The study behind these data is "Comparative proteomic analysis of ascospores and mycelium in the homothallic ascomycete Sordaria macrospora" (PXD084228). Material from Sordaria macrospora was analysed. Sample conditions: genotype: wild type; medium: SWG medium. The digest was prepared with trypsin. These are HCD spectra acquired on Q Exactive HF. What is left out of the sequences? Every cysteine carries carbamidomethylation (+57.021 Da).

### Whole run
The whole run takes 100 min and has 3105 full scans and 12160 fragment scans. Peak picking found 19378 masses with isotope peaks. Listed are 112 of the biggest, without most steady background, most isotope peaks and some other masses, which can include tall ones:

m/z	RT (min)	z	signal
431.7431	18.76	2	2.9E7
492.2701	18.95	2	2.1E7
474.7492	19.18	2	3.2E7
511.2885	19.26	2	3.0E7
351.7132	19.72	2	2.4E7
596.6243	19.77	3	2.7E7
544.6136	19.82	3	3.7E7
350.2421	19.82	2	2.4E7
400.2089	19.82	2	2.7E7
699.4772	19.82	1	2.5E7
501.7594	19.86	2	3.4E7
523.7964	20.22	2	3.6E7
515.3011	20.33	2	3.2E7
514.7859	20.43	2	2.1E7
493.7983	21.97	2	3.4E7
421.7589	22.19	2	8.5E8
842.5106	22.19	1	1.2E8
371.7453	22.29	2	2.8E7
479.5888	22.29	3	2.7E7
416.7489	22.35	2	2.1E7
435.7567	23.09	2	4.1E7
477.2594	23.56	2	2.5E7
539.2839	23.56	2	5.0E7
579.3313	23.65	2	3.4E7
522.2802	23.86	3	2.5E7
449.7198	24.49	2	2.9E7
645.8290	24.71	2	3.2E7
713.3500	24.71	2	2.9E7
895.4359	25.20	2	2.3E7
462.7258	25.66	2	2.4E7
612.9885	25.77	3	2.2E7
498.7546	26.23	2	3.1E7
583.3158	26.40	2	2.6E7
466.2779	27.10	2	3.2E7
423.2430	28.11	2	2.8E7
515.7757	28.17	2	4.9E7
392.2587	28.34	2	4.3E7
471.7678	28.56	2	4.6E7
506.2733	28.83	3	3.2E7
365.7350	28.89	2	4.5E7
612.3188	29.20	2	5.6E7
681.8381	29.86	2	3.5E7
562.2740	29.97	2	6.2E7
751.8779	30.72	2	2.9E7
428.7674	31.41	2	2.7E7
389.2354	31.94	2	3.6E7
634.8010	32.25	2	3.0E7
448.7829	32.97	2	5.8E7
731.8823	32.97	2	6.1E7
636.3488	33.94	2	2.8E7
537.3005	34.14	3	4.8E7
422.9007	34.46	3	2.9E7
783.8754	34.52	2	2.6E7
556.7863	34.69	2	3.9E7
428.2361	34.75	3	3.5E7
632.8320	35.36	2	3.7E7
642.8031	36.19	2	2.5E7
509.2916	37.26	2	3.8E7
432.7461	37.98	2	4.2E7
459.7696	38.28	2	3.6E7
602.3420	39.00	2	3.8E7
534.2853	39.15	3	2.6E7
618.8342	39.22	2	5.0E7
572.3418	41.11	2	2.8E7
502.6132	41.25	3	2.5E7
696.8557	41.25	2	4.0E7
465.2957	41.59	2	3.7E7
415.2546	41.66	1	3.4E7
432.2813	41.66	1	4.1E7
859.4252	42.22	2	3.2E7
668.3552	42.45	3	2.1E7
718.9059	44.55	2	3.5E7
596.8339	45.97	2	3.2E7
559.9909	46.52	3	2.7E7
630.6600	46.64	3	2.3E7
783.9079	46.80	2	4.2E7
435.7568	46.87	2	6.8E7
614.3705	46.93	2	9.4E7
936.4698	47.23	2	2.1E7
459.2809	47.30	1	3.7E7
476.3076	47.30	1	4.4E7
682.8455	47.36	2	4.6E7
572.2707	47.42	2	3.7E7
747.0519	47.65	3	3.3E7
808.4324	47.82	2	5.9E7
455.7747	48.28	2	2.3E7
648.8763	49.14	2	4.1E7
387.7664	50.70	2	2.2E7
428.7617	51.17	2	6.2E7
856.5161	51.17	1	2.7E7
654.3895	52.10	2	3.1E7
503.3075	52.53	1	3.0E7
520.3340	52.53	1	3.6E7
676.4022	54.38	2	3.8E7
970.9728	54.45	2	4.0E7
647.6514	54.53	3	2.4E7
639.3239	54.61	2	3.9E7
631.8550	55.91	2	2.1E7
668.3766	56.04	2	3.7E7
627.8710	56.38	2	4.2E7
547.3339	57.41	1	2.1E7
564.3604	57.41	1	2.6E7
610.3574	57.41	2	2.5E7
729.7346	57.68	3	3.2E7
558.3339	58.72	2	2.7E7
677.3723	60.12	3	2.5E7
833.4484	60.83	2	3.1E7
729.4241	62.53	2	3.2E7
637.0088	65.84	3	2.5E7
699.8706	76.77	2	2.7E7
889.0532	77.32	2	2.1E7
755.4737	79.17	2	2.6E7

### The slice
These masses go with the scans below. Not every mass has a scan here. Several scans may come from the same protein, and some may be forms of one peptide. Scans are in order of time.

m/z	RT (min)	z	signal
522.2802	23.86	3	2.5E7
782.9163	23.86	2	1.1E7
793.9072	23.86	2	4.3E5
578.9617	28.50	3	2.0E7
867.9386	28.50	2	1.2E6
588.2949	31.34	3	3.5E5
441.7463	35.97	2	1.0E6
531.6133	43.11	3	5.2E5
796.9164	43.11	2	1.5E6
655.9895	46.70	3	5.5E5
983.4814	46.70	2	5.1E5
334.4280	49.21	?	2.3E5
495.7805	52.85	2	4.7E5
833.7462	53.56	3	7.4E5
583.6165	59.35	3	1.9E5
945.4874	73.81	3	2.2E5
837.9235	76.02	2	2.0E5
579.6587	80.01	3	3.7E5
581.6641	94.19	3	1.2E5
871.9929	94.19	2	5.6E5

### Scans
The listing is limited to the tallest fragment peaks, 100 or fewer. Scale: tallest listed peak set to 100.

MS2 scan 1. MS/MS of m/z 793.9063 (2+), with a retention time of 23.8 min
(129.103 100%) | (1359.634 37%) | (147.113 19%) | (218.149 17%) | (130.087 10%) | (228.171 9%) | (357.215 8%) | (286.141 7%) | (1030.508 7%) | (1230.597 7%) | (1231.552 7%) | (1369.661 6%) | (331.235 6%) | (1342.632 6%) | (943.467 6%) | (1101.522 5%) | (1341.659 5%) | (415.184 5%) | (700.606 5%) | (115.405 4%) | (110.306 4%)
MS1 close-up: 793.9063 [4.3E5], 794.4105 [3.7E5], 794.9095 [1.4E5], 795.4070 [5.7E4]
Top candidate: VKEEASEYAQVLAK + a sodium ion in place of a proton (+21.982 Da) (site open) (prob. 40%)
From: 40S ribosomal protein S6 (SMACR_06262, A0A8S8ZJN1), if the peptide is right
Ion assignments: {"129.103": "y1-H2O", "1359.634": "y12", "147.113": "y1", "218.149": "y2", "130.087": "y1-NH3", "228.171": "b2", "357.215": "b3", "1030.508": "y9", "1230.597": "y11", "1369.661": "b12", "331.235": "y3", "1342.632": "y12-NH3", "1341.659": "a12"}

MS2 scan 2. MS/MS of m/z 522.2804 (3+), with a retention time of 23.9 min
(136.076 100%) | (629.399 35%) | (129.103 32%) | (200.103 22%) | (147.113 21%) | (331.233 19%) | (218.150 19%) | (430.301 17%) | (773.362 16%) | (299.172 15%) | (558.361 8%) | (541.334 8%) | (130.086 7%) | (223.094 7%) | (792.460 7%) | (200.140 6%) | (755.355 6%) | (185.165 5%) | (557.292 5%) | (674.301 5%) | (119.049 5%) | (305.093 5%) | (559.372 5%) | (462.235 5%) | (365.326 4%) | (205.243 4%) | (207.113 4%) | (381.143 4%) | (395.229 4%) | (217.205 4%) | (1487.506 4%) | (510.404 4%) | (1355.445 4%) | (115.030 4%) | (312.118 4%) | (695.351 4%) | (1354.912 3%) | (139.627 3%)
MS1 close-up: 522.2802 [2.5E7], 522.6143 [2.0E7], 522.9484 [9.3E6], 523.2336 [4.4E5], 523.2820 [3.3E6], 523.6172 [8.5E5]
Top candidate: VKEEASEYAQVLAK (prob. 99%)
From: 40S ribosomal protein S6 (SMACR_06262, A0A8S8ZJN1)
Ion assignments: {"136.076": "imm(Y)", "629.399": "y6", "129.103": "y1-H2O", "200.103": "internal AQ", "147.113": "y1", "331.233": "y3", "218.150": "y2", "430.301": "y4", "773.362": "b7", "299.172": "internal AQV", "558.361": "y5", "541.334": "y5-NH3", "130.086": "y1-NH3", "792.460": "y7", "200.140": "y2-H2O", "755.355": "b7-H2O", "557.292": "b5", "462.235": "internal YAQV"}

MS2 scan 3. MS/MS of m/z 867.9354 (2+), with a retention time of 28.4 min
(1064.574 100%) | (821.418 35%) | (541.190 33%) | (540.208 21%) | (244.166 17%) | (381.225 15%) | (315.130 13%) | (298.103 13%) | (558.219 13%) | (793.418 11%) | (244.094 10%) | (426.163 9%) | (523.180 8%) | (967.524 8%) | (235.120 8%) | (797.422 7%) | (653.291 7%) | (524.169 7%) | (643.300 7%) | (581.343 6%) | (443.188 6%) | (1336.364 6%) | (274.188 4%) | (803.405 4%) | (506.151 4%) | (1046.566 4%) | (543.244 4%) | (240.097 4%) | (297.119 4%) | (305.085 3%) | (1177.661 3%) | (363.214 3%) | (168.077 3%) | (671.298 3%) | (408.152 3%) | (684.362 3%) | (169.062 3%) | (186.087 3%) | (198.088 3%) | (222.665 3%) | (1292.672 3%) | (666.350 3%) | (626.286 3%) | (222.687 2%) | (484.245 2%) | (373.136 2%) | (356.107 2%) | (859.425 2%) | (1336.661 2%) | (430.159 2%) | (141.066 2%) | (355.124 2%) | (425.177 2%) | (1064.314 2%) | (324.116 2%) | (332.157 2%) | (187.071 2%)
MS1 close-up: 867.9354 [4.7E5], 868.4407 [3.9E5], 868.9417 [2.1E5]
Top candidate: QGEQDIPGLTDTVHPK (prob. 99%)
From: 40S ribosomal protein S6 (SMACR_06262, A0A8S8ZJN1)
Ion assignments: {"1064.574": "y10", "541.190": "b5-NH3", "540.208": "b5-H2O", "244.166": "y2", "381.225": "y3", "315.130": "b3", "298.103": "b3-NH3", "558.219": "b5", "244.094": "internal QD", "426.163": "b4-NH3", "967.524": "y9", "235.120": "internal HP", "797.422": "y7", "653.291": "b6-H2O", "581.343": "y5", "443.188": "b4", "1046.566": "y10-H2O", "297.119": "b3-H2O", "1177.661": "y11", "363.214": "y3-H2O", "168.077": "b2-H2O", "671.298": "b6", "169.062": "b2-NH3", "186.087": "b2", "1292.672": "y12", "484.245": "internal PGLTD", "373.136": "internal EQD", "859.425": "precursor-NH3²⁺", "1336.661": "b13-H2O", "430.159": "internal GEQD", "355.124": "internal EQD-H2O", "425.177": "b4-H2O", "187.071": "internal GE"}

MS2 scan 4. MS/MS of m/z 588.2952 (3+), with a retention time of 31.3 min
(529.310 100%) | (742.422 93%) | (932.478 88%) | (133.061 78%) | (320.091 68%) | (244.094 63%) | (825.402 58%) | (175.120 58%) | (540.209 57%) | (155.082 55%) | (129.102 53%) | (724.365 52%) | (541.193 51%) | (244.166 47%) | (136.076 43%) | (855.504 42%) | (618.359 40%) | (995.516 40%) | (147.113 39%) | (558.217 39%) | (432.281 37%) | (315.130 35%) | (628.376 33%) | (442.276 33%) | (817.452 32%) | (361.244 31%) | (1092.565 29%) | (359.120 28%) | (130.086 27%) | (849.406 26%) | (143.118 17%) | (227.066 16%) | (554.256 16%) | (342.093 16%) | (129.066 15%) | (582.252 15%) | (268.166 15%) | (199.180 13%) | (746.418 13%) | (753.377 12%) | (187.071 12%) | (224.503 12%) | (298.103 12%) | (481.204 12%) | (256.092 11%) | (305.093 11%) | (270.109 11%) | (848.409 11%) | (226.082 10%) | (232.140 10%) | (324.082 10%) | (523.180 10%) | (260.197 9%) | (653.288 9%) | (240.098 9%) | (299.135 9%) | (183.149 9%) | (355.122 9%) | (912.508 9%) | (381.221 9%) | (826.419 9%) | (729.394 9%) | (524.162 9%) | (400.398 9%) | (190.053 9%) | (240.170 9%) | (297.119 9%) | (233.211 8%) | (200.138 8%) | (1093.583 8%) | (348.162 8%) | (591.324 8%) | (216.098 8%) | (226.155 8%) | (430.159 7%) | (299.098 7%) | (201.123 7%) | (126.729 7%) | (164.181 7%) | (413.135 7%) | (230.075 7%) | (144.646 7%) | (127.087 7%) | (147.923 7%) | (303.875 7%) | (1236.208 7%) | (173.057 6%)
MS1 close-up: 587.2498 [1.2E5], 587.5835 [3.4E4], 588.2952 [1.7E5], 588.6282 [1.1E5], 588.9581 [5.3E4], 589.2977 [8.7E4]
Relative to scan 3, this peptide measures about 28.01 Da heavier. Recurring here: that scan's b3, b5, y2 and y3. Shifted by that mass: that scan's y9 to 995.516, y10 to 1092.565.
Top candidate: QGEQDIPGLTDT(fo)VHPK (prob. 85%)
From: 40S ribosomal protein S6 (SMACR_06262, A0A8S8ZJN1)
Ion assignments: {"825.402": "y7", "540.209": "b5-H2O", "129.102": "y1-H2O", "724.365": "y6", "541.193": "b5-NH3", "244.166": "y2", "995.516": "y9", "147.113": "y1", "558.217": "b5", "315.130": "b3", "1092.565": "y10", "130.086": "y1-NH3", "268.166": "internal IPG", "298.103": "b3-NH3", "481.204": "internal DT(fo)VH", "232.140": "y4-NH3²⁺", "653.288": "b6-H2O", "381.221": "y3", "297.119": "b3-H2O", "591.324": "y5-H2O", "226.155": "y2-H2O", "430.159": "internal GEQD"}

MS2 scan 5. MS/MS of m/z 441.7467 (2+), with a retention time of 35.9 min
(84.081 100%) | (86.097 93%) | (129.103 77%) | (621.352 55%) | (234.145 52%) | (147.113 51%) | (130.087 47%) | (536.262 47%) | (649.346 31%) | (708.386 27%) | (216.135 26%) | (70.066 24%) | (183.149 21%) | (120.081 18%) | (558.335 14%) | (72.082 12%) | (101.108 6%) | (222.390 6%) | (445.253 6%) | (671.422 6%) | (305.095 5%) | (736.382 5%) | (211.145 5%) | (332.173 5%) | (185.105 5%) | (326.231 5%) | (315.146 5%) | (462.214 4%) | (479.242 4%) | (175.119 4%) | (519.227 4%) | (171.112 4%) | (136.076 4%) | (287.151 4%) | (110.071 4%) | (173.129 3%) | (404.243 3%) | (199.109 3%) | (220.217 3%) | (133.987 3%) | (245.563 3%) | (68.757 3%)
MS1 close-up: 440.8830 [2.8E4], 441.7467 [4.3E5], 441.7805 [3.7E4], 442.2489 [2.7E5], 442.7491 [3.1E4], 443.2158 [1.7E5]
Top candidate: (fo)-RFFGLSK (prob. 90%)
From: 40S ribosomal protein S6 (SMACR_06262, A0A8S8ZJN1)
Ion assignments: {"84.081": "imm(K-NH3)", "86.097": "imm(L/I)", "129.103": "y1-H2O", "621.352": "a5", "234.145": "y2", "147.113": "y1", "130.087": "y1-NH3", "536.262": "b4", "649.346": "b5", "708.386": "a6", "216.135": "y2-H2O", "120.081": "imm(F)", "101.108": "imm(K)", "736.382": "b6", "332.173": "b2", "185.105": "b1", "315.146": "b2-NH3", "462.214": "b3-NH3", "479.242": "b3", "519.227": "b4-NH3", "171.112": "internal GL", "404.243": "y4"}

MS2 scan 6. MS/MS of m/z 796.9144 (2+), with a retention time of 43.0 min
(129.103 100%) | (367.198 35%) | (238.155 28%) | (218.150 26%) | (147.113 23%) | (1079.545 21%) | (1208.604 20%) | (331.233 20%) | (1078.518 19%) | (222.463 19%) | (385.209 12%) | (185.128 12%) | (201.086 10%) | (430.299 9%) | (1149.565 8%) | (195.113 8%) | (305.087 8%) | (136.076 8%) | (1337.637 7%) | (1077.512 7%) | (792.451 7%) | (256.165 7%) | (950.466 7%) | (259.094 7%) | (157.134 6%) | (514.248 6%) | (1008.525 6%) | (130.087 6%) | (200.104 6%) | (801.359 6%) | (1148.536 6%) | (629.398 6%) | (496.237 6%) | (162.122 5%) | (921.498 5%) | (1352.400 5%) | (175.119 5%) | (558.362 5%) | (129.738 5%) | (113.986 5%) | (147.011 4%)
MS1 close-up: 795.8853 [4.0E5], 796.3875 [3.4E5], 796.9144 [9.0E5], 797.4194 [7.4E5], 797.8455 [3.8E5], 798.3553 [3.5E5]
Against scan 2, the neutral mass is about 27.99 Da heavier. Shared peaks include scan 2's y1, y2, y3, y4, y5, y6 and y7. Moved by the same mass: that scan's b7 to 801.359.
Top candidate: (fo)-VKEEASEYAQVLAK (prob. 85%)
From: 40S ribosomal protein S6 (SMACR_06262, A0A8S8ZJN1)
Ion assignments: {"129.103": "y1-H2O", "367.198": "b3-H2O", "238.155": "b2-H2O", "218.150": "y2", "147.113": "y1", "1208.604": "y11", "331.233": "y3", "385.209": "b3", "185.128": "internal LA", "201.086": "internal EA", "430.299": "y4", "136.076": "imm(Y)", "1337.637": "y12", "792.451": "y7", "256.165": "b2", "259.094": "internal EE", "157.134": "internal LA-CO", "514.248": "b4", "1008.525": "y9", "130.087": "y1-NH3", "801.359": "b7", "629.398": "y6", "496.237": "b4-H2O", "921.498": "y8", "558.362": "y5"}

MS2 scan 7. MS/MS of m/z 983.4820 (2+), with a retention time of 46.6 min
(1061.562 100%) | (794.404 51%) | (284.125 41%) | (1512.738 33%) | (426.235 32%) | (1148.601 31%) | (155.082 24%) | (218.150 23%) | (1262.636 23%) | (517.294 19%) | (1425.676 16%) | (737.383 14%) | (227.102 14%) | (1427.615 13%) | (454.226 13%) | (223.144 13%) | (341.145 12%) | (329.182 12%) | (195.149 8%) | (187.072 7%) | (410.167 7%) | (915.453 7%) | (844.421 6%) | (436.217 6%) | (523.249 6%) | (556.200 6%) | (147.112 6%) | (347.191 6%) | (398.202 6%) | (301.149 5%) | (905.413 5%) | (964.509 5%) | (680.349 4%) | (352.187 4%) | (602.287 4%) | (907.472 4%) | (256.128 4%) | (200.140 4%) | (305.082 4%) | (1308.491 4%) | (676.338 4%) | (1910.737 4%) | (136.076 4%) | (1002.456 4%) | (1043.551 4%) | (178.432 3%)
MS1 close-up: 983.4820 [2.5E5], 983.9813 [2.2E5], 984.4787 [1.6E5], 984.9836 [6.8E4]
Top candidate: GPEGLSYNSPGIGGYGLEAK (prob. 99%)
From: ABC transporter domain-containing protein (SMACR_04489, A0A8S8ZZH6)
Ion assignments: {"1061.562": "y11", "794.404": "y8", "284.125": "b3", "1512.738": "y15", "426.235": "a5", "1148.601": "y12", "155.082": "b2", "218.150": "y2", "1262.636": "y13", "517.294": "y5", "1425.676": "y14", "737.383": "y7", "227.102": "internal PE", "454.226": "b5", "341.145": "b4", "329.182": "y3-H2O", "187.072": "internal EG", "436.217": "b5-H2O", "523.249": "b6-H2O", "147.112": "y1", "347.191": "y3", "905.413": "b9", "964.509": "y10", "680.349": "y6", "907.472": "y9", "256.128": "a3", "200.140": "y2-H2O", "136.076": "imm(Y)", "1002.456": "b10", "1043.551": "y11-H2O"}

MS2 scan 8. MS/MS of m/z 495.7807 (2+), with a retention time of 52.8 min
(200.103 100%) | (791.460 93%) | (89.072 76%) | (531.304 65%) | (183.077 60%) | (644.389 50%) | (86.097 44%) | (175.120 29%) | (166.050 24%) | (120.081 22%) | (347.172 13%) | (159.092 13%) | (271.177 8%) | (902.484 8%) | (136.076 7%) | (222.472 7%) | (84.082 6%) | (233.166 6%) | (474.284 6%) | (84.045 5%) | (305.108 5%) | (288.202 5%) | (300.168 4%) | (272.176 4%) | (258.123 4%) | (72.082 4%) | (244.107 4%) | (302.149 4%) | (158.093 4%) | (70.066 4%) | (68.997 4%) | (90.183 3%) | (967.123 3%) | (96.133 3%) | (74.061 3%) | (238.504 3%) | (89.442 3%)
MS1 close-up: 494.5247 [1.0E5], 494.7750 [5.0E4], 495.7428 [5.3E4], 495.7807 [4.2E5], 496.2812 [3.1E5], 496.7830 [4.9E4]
Top candidate: AQFLGWLR (prob. 99%)
From: ABC transporter domain-containing protein (SMACR_04489, A0A8S8ZZH6)
Ion assignments: {"200.103": "b2", "791.460": "y6", "531.304": "y4", "183.077": "b2-NH3", "644.389": "y5", "86.097": "imm(L/I)", "175.120": "y1", "120.081": "imm(F)", "347.172": "b3", "159.092": "imm(W)", "271.177": "y2-NH3", "902.484": "y7-NH3", "474.284": "y3", "84.045": "imm(Q-NH3)", "288.202": "y2", "300.168": "internal WL", "272.176": "internal WL-CO", "244.107": "internal GW", "158.093": "y1-NH3"}

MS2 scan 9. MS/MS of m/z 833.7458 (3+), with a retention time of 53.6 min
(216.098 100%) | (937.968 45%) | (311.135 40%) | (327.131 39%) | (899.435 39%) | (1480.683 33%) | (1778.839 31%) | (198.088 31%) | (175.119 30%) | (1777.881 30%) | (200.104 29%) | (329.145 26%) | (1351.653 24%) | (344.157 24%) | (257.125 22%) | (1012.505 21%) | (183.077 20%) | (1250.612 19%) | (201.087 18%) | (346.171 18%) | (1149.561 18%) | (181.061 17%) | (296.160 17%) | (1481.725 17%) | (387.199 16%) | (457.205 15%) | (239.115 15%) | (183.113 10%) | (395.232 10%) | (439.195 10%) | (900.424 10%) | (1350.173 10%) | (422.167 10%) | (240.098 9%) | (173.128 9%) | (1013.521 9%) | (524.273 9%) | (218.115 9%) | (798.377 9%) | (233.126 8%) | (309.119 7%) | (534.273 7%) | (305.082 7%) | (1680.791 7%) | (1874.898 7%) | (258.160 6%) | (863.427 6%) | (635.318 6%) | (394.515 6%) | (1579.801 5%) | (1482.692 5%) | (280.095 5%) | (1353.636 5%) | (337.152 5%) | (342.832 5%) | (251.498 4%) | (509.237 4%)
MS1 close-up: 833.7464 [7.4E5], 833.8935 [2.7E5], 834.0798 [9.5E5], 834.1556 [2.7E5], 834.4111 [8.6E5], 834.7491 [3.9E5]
Top candidate: (ac)-ASQQPAPPTVETTHLTYTFPDR (prob. 99%)
From: ABC transporter domain-containing protein (SMACR_04489, A0A8S8ZZH6)
Ion assignments: {"216.098": "internal SQ", "937.968": "y16²⁺", "311.135": "b3-H2O", "899.435": "y7", "1480.683": "y12", "198.088": "internal SQ-H2O", "175.119": "y1", "1777.881": "y15", "329.145": "b3", "1351.653": "y11", "344.157": "internal SQQ", "257.125": "internal QQ", "1012.505": "y8", "183.077": "b2-H2O", "1250.612": "y10", "201.087": "b2", "1149.561": "y9", "296.160": "internal PPT", "387.199": "y3", "457.205": "b4", "239.115": "internal TH", "395.232": "internal PPTV", "439.195": "b4-H2O", "524.273": "internal PPTVE", "798.377": "y6", "534.273": "y4", "1680.791": "y14", "1874.898": "y16", "635.318": "y5", "1579.801": "y13", "509.237": "internal YTFP"}

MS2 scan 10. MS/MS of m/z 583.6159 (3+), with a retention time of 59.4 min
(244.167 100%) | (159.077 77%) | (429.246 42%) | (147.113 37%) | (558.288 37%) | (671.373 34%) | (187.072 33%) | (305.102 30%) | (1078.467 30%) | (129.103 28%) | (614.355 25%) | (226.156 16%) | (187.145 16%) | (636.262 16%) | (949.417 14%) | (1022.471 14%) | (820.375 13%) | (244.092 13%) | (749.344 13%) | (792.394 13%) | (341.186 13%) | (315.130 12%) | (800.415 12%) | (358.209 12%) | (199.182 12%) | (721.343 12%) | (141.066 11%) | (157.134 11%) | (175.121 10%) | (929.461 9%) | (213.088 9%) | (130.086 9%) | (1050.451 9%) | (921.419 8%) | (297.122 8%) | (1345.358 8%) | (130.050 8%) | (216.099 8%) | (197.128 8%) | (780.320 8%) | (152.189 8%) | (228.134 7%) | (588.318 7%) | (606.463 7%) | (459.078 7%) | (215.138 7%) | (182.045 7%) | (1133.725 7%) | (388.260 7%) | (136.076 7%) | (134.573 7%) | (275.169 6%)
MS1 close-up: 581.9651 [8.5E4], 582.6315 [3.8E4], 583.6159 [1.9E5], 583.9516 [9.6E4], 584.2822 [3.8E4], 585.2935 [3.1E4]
Top candidate: DALNEALAEELEANPK plus a sodium ion in place of a proton (+21.982 Da), site not determined (prob. 90%)
From: Pyruvate dehydrogenase E1 component subunit beta (SMACR_01215, A0A8S8ZN94)
Ion assignments: {"244.167": "y2", "159.077": "a2", "429.246": "y4", "147.113": "y1", "558.288": "y5", "671.373": "y6", "187.072": "b2", "1078.467": "b10", "129.103": "y1-H2O", "226.156": "y2-H2O", "636.262": "b6", "949.417": "b9", "820.375": "b8", "749.344": "b7", "341.186": "y3-NH3", "315.130": "internal EAN", "800.415": "y7", "358.209": "y3", "929.461": "y8", "130.086": "y1-NH3", "297.122": "internal EAN-H2O", "228.134": "internal LN"}

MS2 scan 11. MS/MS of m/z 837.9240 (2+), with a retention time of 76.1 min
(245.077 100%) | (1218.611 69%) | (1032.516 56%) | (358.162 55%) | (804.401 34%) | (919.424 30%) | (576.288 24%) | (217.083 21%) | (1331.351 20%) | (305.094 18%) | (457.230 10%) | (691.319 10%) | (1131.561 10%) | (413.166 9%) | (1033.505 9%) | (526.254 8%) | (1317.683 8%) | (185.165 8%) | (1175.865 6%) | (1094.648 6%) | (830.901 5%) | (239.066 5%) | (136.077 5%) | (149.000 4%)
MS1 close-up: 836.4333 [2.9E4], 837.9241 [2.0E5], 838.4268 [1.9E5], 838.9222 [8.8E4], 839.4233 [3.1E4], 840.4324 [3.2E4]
Top candidate: DELVSVLDIDTNWR (prob. 99%)
From: ABC transporter domain-containing protein (SMACR_04489, A0A8S8ZZH6)
Ion assignments: {"245.077": "b2", "1218.611": "y10", "1032.516": "y8", "358.162": "b3", "804.401": "y6", "919.424": "y7", "576.288": "y4", "217.083": "a2", "457.230": "b4", "691.319": "y5", "526.254": "b5-H2O", "1317.683": "y11"}

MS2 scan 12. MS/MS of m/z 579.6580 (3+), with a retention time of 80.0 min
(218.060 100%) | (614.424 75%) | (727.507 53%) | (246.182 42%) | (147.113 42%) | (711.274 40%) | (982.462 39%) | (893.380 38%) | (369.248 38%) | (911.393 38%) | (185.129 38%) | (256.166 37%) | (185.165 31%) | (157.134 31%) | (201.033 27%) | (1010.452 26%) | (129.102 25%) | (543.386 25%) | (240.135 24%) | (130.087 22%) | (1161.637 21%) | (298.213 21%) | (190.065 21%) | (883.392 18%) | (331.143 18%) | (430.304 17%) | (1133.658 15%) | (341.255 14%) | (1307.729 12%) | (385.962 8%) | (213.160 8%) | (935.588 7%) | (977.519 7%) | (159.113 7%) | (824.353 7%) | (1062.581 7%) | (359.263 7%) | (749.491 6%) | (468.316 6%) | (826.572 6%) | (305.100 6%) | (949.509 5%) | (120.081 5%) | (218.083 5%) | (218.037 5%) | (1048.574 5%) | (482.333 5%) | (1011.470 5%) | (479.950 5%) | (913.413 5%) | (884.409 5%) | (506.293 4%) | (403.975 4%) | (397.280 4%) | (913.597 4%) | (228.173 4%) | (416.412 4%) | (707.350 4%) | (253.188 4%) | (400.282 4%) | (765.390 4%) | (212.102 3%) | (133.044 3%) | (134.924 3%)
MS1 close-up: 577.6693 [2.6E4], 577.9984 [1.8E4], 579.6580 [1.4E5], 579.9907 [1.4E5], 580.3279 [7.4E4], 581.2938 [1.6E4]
Top candidate: GCIVGSDLSVLALAIVK with a sodium ion in place of a proton (+21.982 Da) (unlocalised) (prob. 90%)
From: 40S ribosomal protein S6 (SMACR_06262, A0A8S8ZJN1)
Ion assignments: {"218.060": "b2", "614.424": "y6", "727.507": "y7", "246.182": "y2", "147.113": "y1", "711.274": "b7", "982.462": "a10", "893.380": "b9-H2O", "369.248": "internal LALA", "911.393": "b9", "185.129": "internal LA", "256.166": "internal ALA", "185.165": "internal IV-CO", "157.134": "internal LA-CO", "1010.452": "b10", "129.102": "y1-H2O", "543.386": "y5", "130.087": "y1-NH3", "298.213": "internal LAL", "190.065": "a2", "883.392": "a9", "331.143": "b3", "430.304": "y4", "341.255": "y3-H2O", "1307.729": "y13", "213.160": "internal IV", "824.353": "b8", "359.263": "y3", "826.572": "y8", "397.280": "internal VLAL", "913.597": "y9", "228.173": "y2-H2O", "133.044": "imm(C(cam))"}

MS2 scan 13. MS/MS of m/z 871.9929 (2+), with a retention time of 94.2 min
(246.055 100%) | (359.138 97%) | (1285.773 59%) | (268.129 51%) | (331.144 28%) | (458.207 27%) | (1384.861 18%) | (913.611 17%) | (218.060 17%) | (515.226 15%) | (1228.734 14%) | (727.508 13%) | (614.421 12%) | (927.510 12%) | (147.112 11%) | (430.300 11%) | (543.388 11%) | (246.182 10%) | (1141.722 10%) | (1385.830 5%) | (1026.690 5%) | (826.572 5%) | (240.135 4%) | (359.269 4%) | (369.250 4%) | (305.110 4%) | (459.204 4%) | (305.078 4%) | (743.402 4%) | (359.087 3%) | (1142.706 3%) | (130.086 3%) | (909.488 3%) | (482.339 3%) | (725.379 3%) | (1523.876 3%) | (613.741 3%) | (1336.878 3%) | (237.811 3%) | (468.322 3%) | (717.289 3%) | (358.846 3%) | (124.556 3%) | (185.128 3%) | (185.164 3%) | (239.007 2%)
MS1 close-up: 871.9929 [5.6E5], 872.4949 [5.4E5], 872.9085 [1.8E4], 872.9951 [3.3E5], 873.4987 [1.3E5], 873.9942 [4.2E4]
Compared with scan 12, the neutral mass is about 6.02 Da heavier. Shared peaks include scan 12's y2, y3, y4, y5, y6, y7, y8 and y9. Moved by the same mass: that scan's b7 to 717.289.
Top candidate: (fo)-GCIVGSDLSVLALAIVK (prob. 90%)
From: 40S ribosomal protein S6 (SMACR_06262, A0A8S8ZJN1)
Ion assignments: {"246.055": "b2", "359.138": "b3", "1285.773": "y13", "331.144": "a3", "458.207": "b4", "1384.861": "y14", "913.611": "y9", "218.060": "a2", "515.226": "b5", "1228.734": "y12", "727.508": "y7", "614.421": "y6", "147.112": "y1", "430.300": "y4", "543.388": "y5", "246.182": "y2", "1141.722": "y11", "1026.690": "y10", "826.572": "y8", "359.269": "y3", "369.250": "internal LALA", "130.086": "y1-NH3", "717.289": "b7", "185.128": "internal LA"}

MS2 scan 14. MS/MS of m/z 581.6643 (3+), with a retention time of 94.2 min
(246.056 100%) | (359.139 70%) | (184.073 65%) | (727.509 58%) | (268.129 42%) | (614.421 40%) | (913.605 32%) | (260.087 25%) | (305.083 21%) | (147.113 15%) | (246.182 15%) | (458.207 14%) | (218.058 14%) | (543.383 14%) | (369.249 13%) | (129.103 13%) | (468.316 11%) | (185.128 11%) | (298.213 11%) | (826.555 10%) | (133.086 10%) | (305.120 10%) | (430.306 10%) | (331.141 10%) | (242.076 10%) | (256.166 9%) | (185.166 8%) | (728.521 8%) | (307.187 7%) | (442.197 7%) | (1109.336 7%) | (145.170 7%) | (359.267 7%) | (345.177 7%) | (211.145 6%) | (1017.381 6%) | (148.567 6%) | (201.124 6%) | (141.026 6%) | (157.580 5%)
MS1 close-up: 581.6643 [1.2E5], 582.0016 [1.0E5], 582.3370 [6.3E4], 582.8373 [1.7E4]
The same neutral mass as scan 13, at another charge and at about the same time. The peaks in common include scan 13's y1, y2, y3, y4, y5, y6, y7 and y9.
Top candidate: (fo)-GCIVGSDLSVLALAIVK (prob. 90%)
From: 40S ribosomal protein S6 (SMACR_06262, A0A8S8ZJN1)
Ion assignments: {"246.056": "b2", "359.139": "b3", "727.509": "y7", "614.421": "y6", "913.605": "y9", "260.087": "internal GSD", "147.113": "y1", "246.182": "y2", "458.207": "b4", "218.058": "a2", "543.383": "y5", "369.249": "internal LALA", "129.103": "y1-H2O", "185.128": "internal LA", "298.213": "internal LAL", "430.306": "y4", "331.141": "a3", "242.076": "internal GSD-H2O", "256.166": "internal ALA", "359.267": "y3", "201.124": "internal LS"}

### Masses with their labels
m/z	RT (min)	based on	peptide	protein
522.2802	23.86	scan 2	VKEEASEYAQVLAK	40S ribosomal protein S6 (A0A8S8ZJN1)
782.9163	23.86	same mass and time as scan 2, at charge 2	VKEEASEYAQVLAK	40S ribosomal protein S6 (A0A8S8ZJN1)
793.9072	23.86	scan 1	VKEEASEYAQVLAK plus a sodium ion in place of a proton (+21.982 Da), site not determined (only a guess)	40S ribosomal protein S6 (A0A8S8ZJN1), if the peptide is right
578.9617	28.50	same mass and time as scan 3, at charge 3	QGEQDIPGLTDTVHPK	40S ribosomal protein S6 (A0A8S8ZJN1)
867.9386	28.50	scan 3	QGEQDIPGLTDTVHPK	40S ribosomal protein S6 (A0A8S8ZJN1)
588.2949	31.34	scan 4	QGEQDIPGLTDT(fo)VHPK	40S ribosomal protein S6 (A0A8S8ZJN1)
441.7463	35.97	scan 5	(fo)-RFFGLSK	40S ribosomal protein S6 (A0A8S8ZJN1)
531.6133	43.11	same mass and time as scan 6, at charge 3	(fo)-VKEEASEYAQVLAK	40S ribosomal protein S6 (A0A8S8ZJN1)
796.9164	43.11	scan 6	(fo)-VKEEASEYAQVLAK	40S ribosomal protein S6 (A0A8S8ZJN1)
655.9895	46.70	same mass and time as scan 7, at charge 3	GPEGLSYNSPGIGGYGLEAK	ABC transporter domain-containing protein (A0A8S8ZZH6)
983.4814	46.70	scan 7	GPEGLSYNSPGIGGYGLEAK	ABC transporter domain-containing protein (A0A8S8ZZH6)
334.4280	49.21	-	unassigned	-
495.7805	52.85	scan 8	AQFLGWLR	ABC transporter domain-containing protein (A0A8S8ZZH6)
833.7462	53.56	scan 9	(ac)-ASQQPAPPTVETTHLTYTFPDR	ABC transporter domain-containing protein (A0A8S8ZZH6)
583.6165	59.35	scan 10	DALNEALAEELEANPK + a sodium ion in place of a proton (+21.982 Da) (site open)	Pyruvate dehydrogenase E1 component subunit beta (A0A8S8ZN94)
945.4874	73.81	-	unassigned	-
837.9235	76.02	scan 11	DELVSVLDIDTNWR	ABC transporter domain-containing protein (A0A8S8ZZH6)
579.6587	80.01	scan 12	GCIVGSDLSVLALAIVK plus a sodium ion in place of a proton (+21.982 Da), site not determined	40S ribosomal protein S6 (A0A8S8ZJN1)
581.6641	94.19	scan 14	(fo)-GCIVGSDLSVLALAIVK	40S ribosomal protein S6 (A0A8S8ZJN1)
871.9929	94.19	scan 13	(fo)-GCIVGSDLSVLALAIVK	40S ribosomal protein S6 (A0A8S8ZJN1)

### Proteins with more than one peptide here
- Scans 2, 3, 4, 5, 6, 12, 13 and 14: 4 peptides of 40S ribosomal protein S6 (SMACR_06262, A0A8S8ZJN1). These scans cover residues 80-112, 124-130 and 185-198 of its 220 residues. Scan 1 may belong here too.
- Scans 7, 8, 9 and 11: 4 peptides of ABC transporter domain-containing protein (SMACR_04489, A0A8S8ZZH6). These scans cover residues 2-23, 119-132, 172-179 and 267-286 of its 298 residues.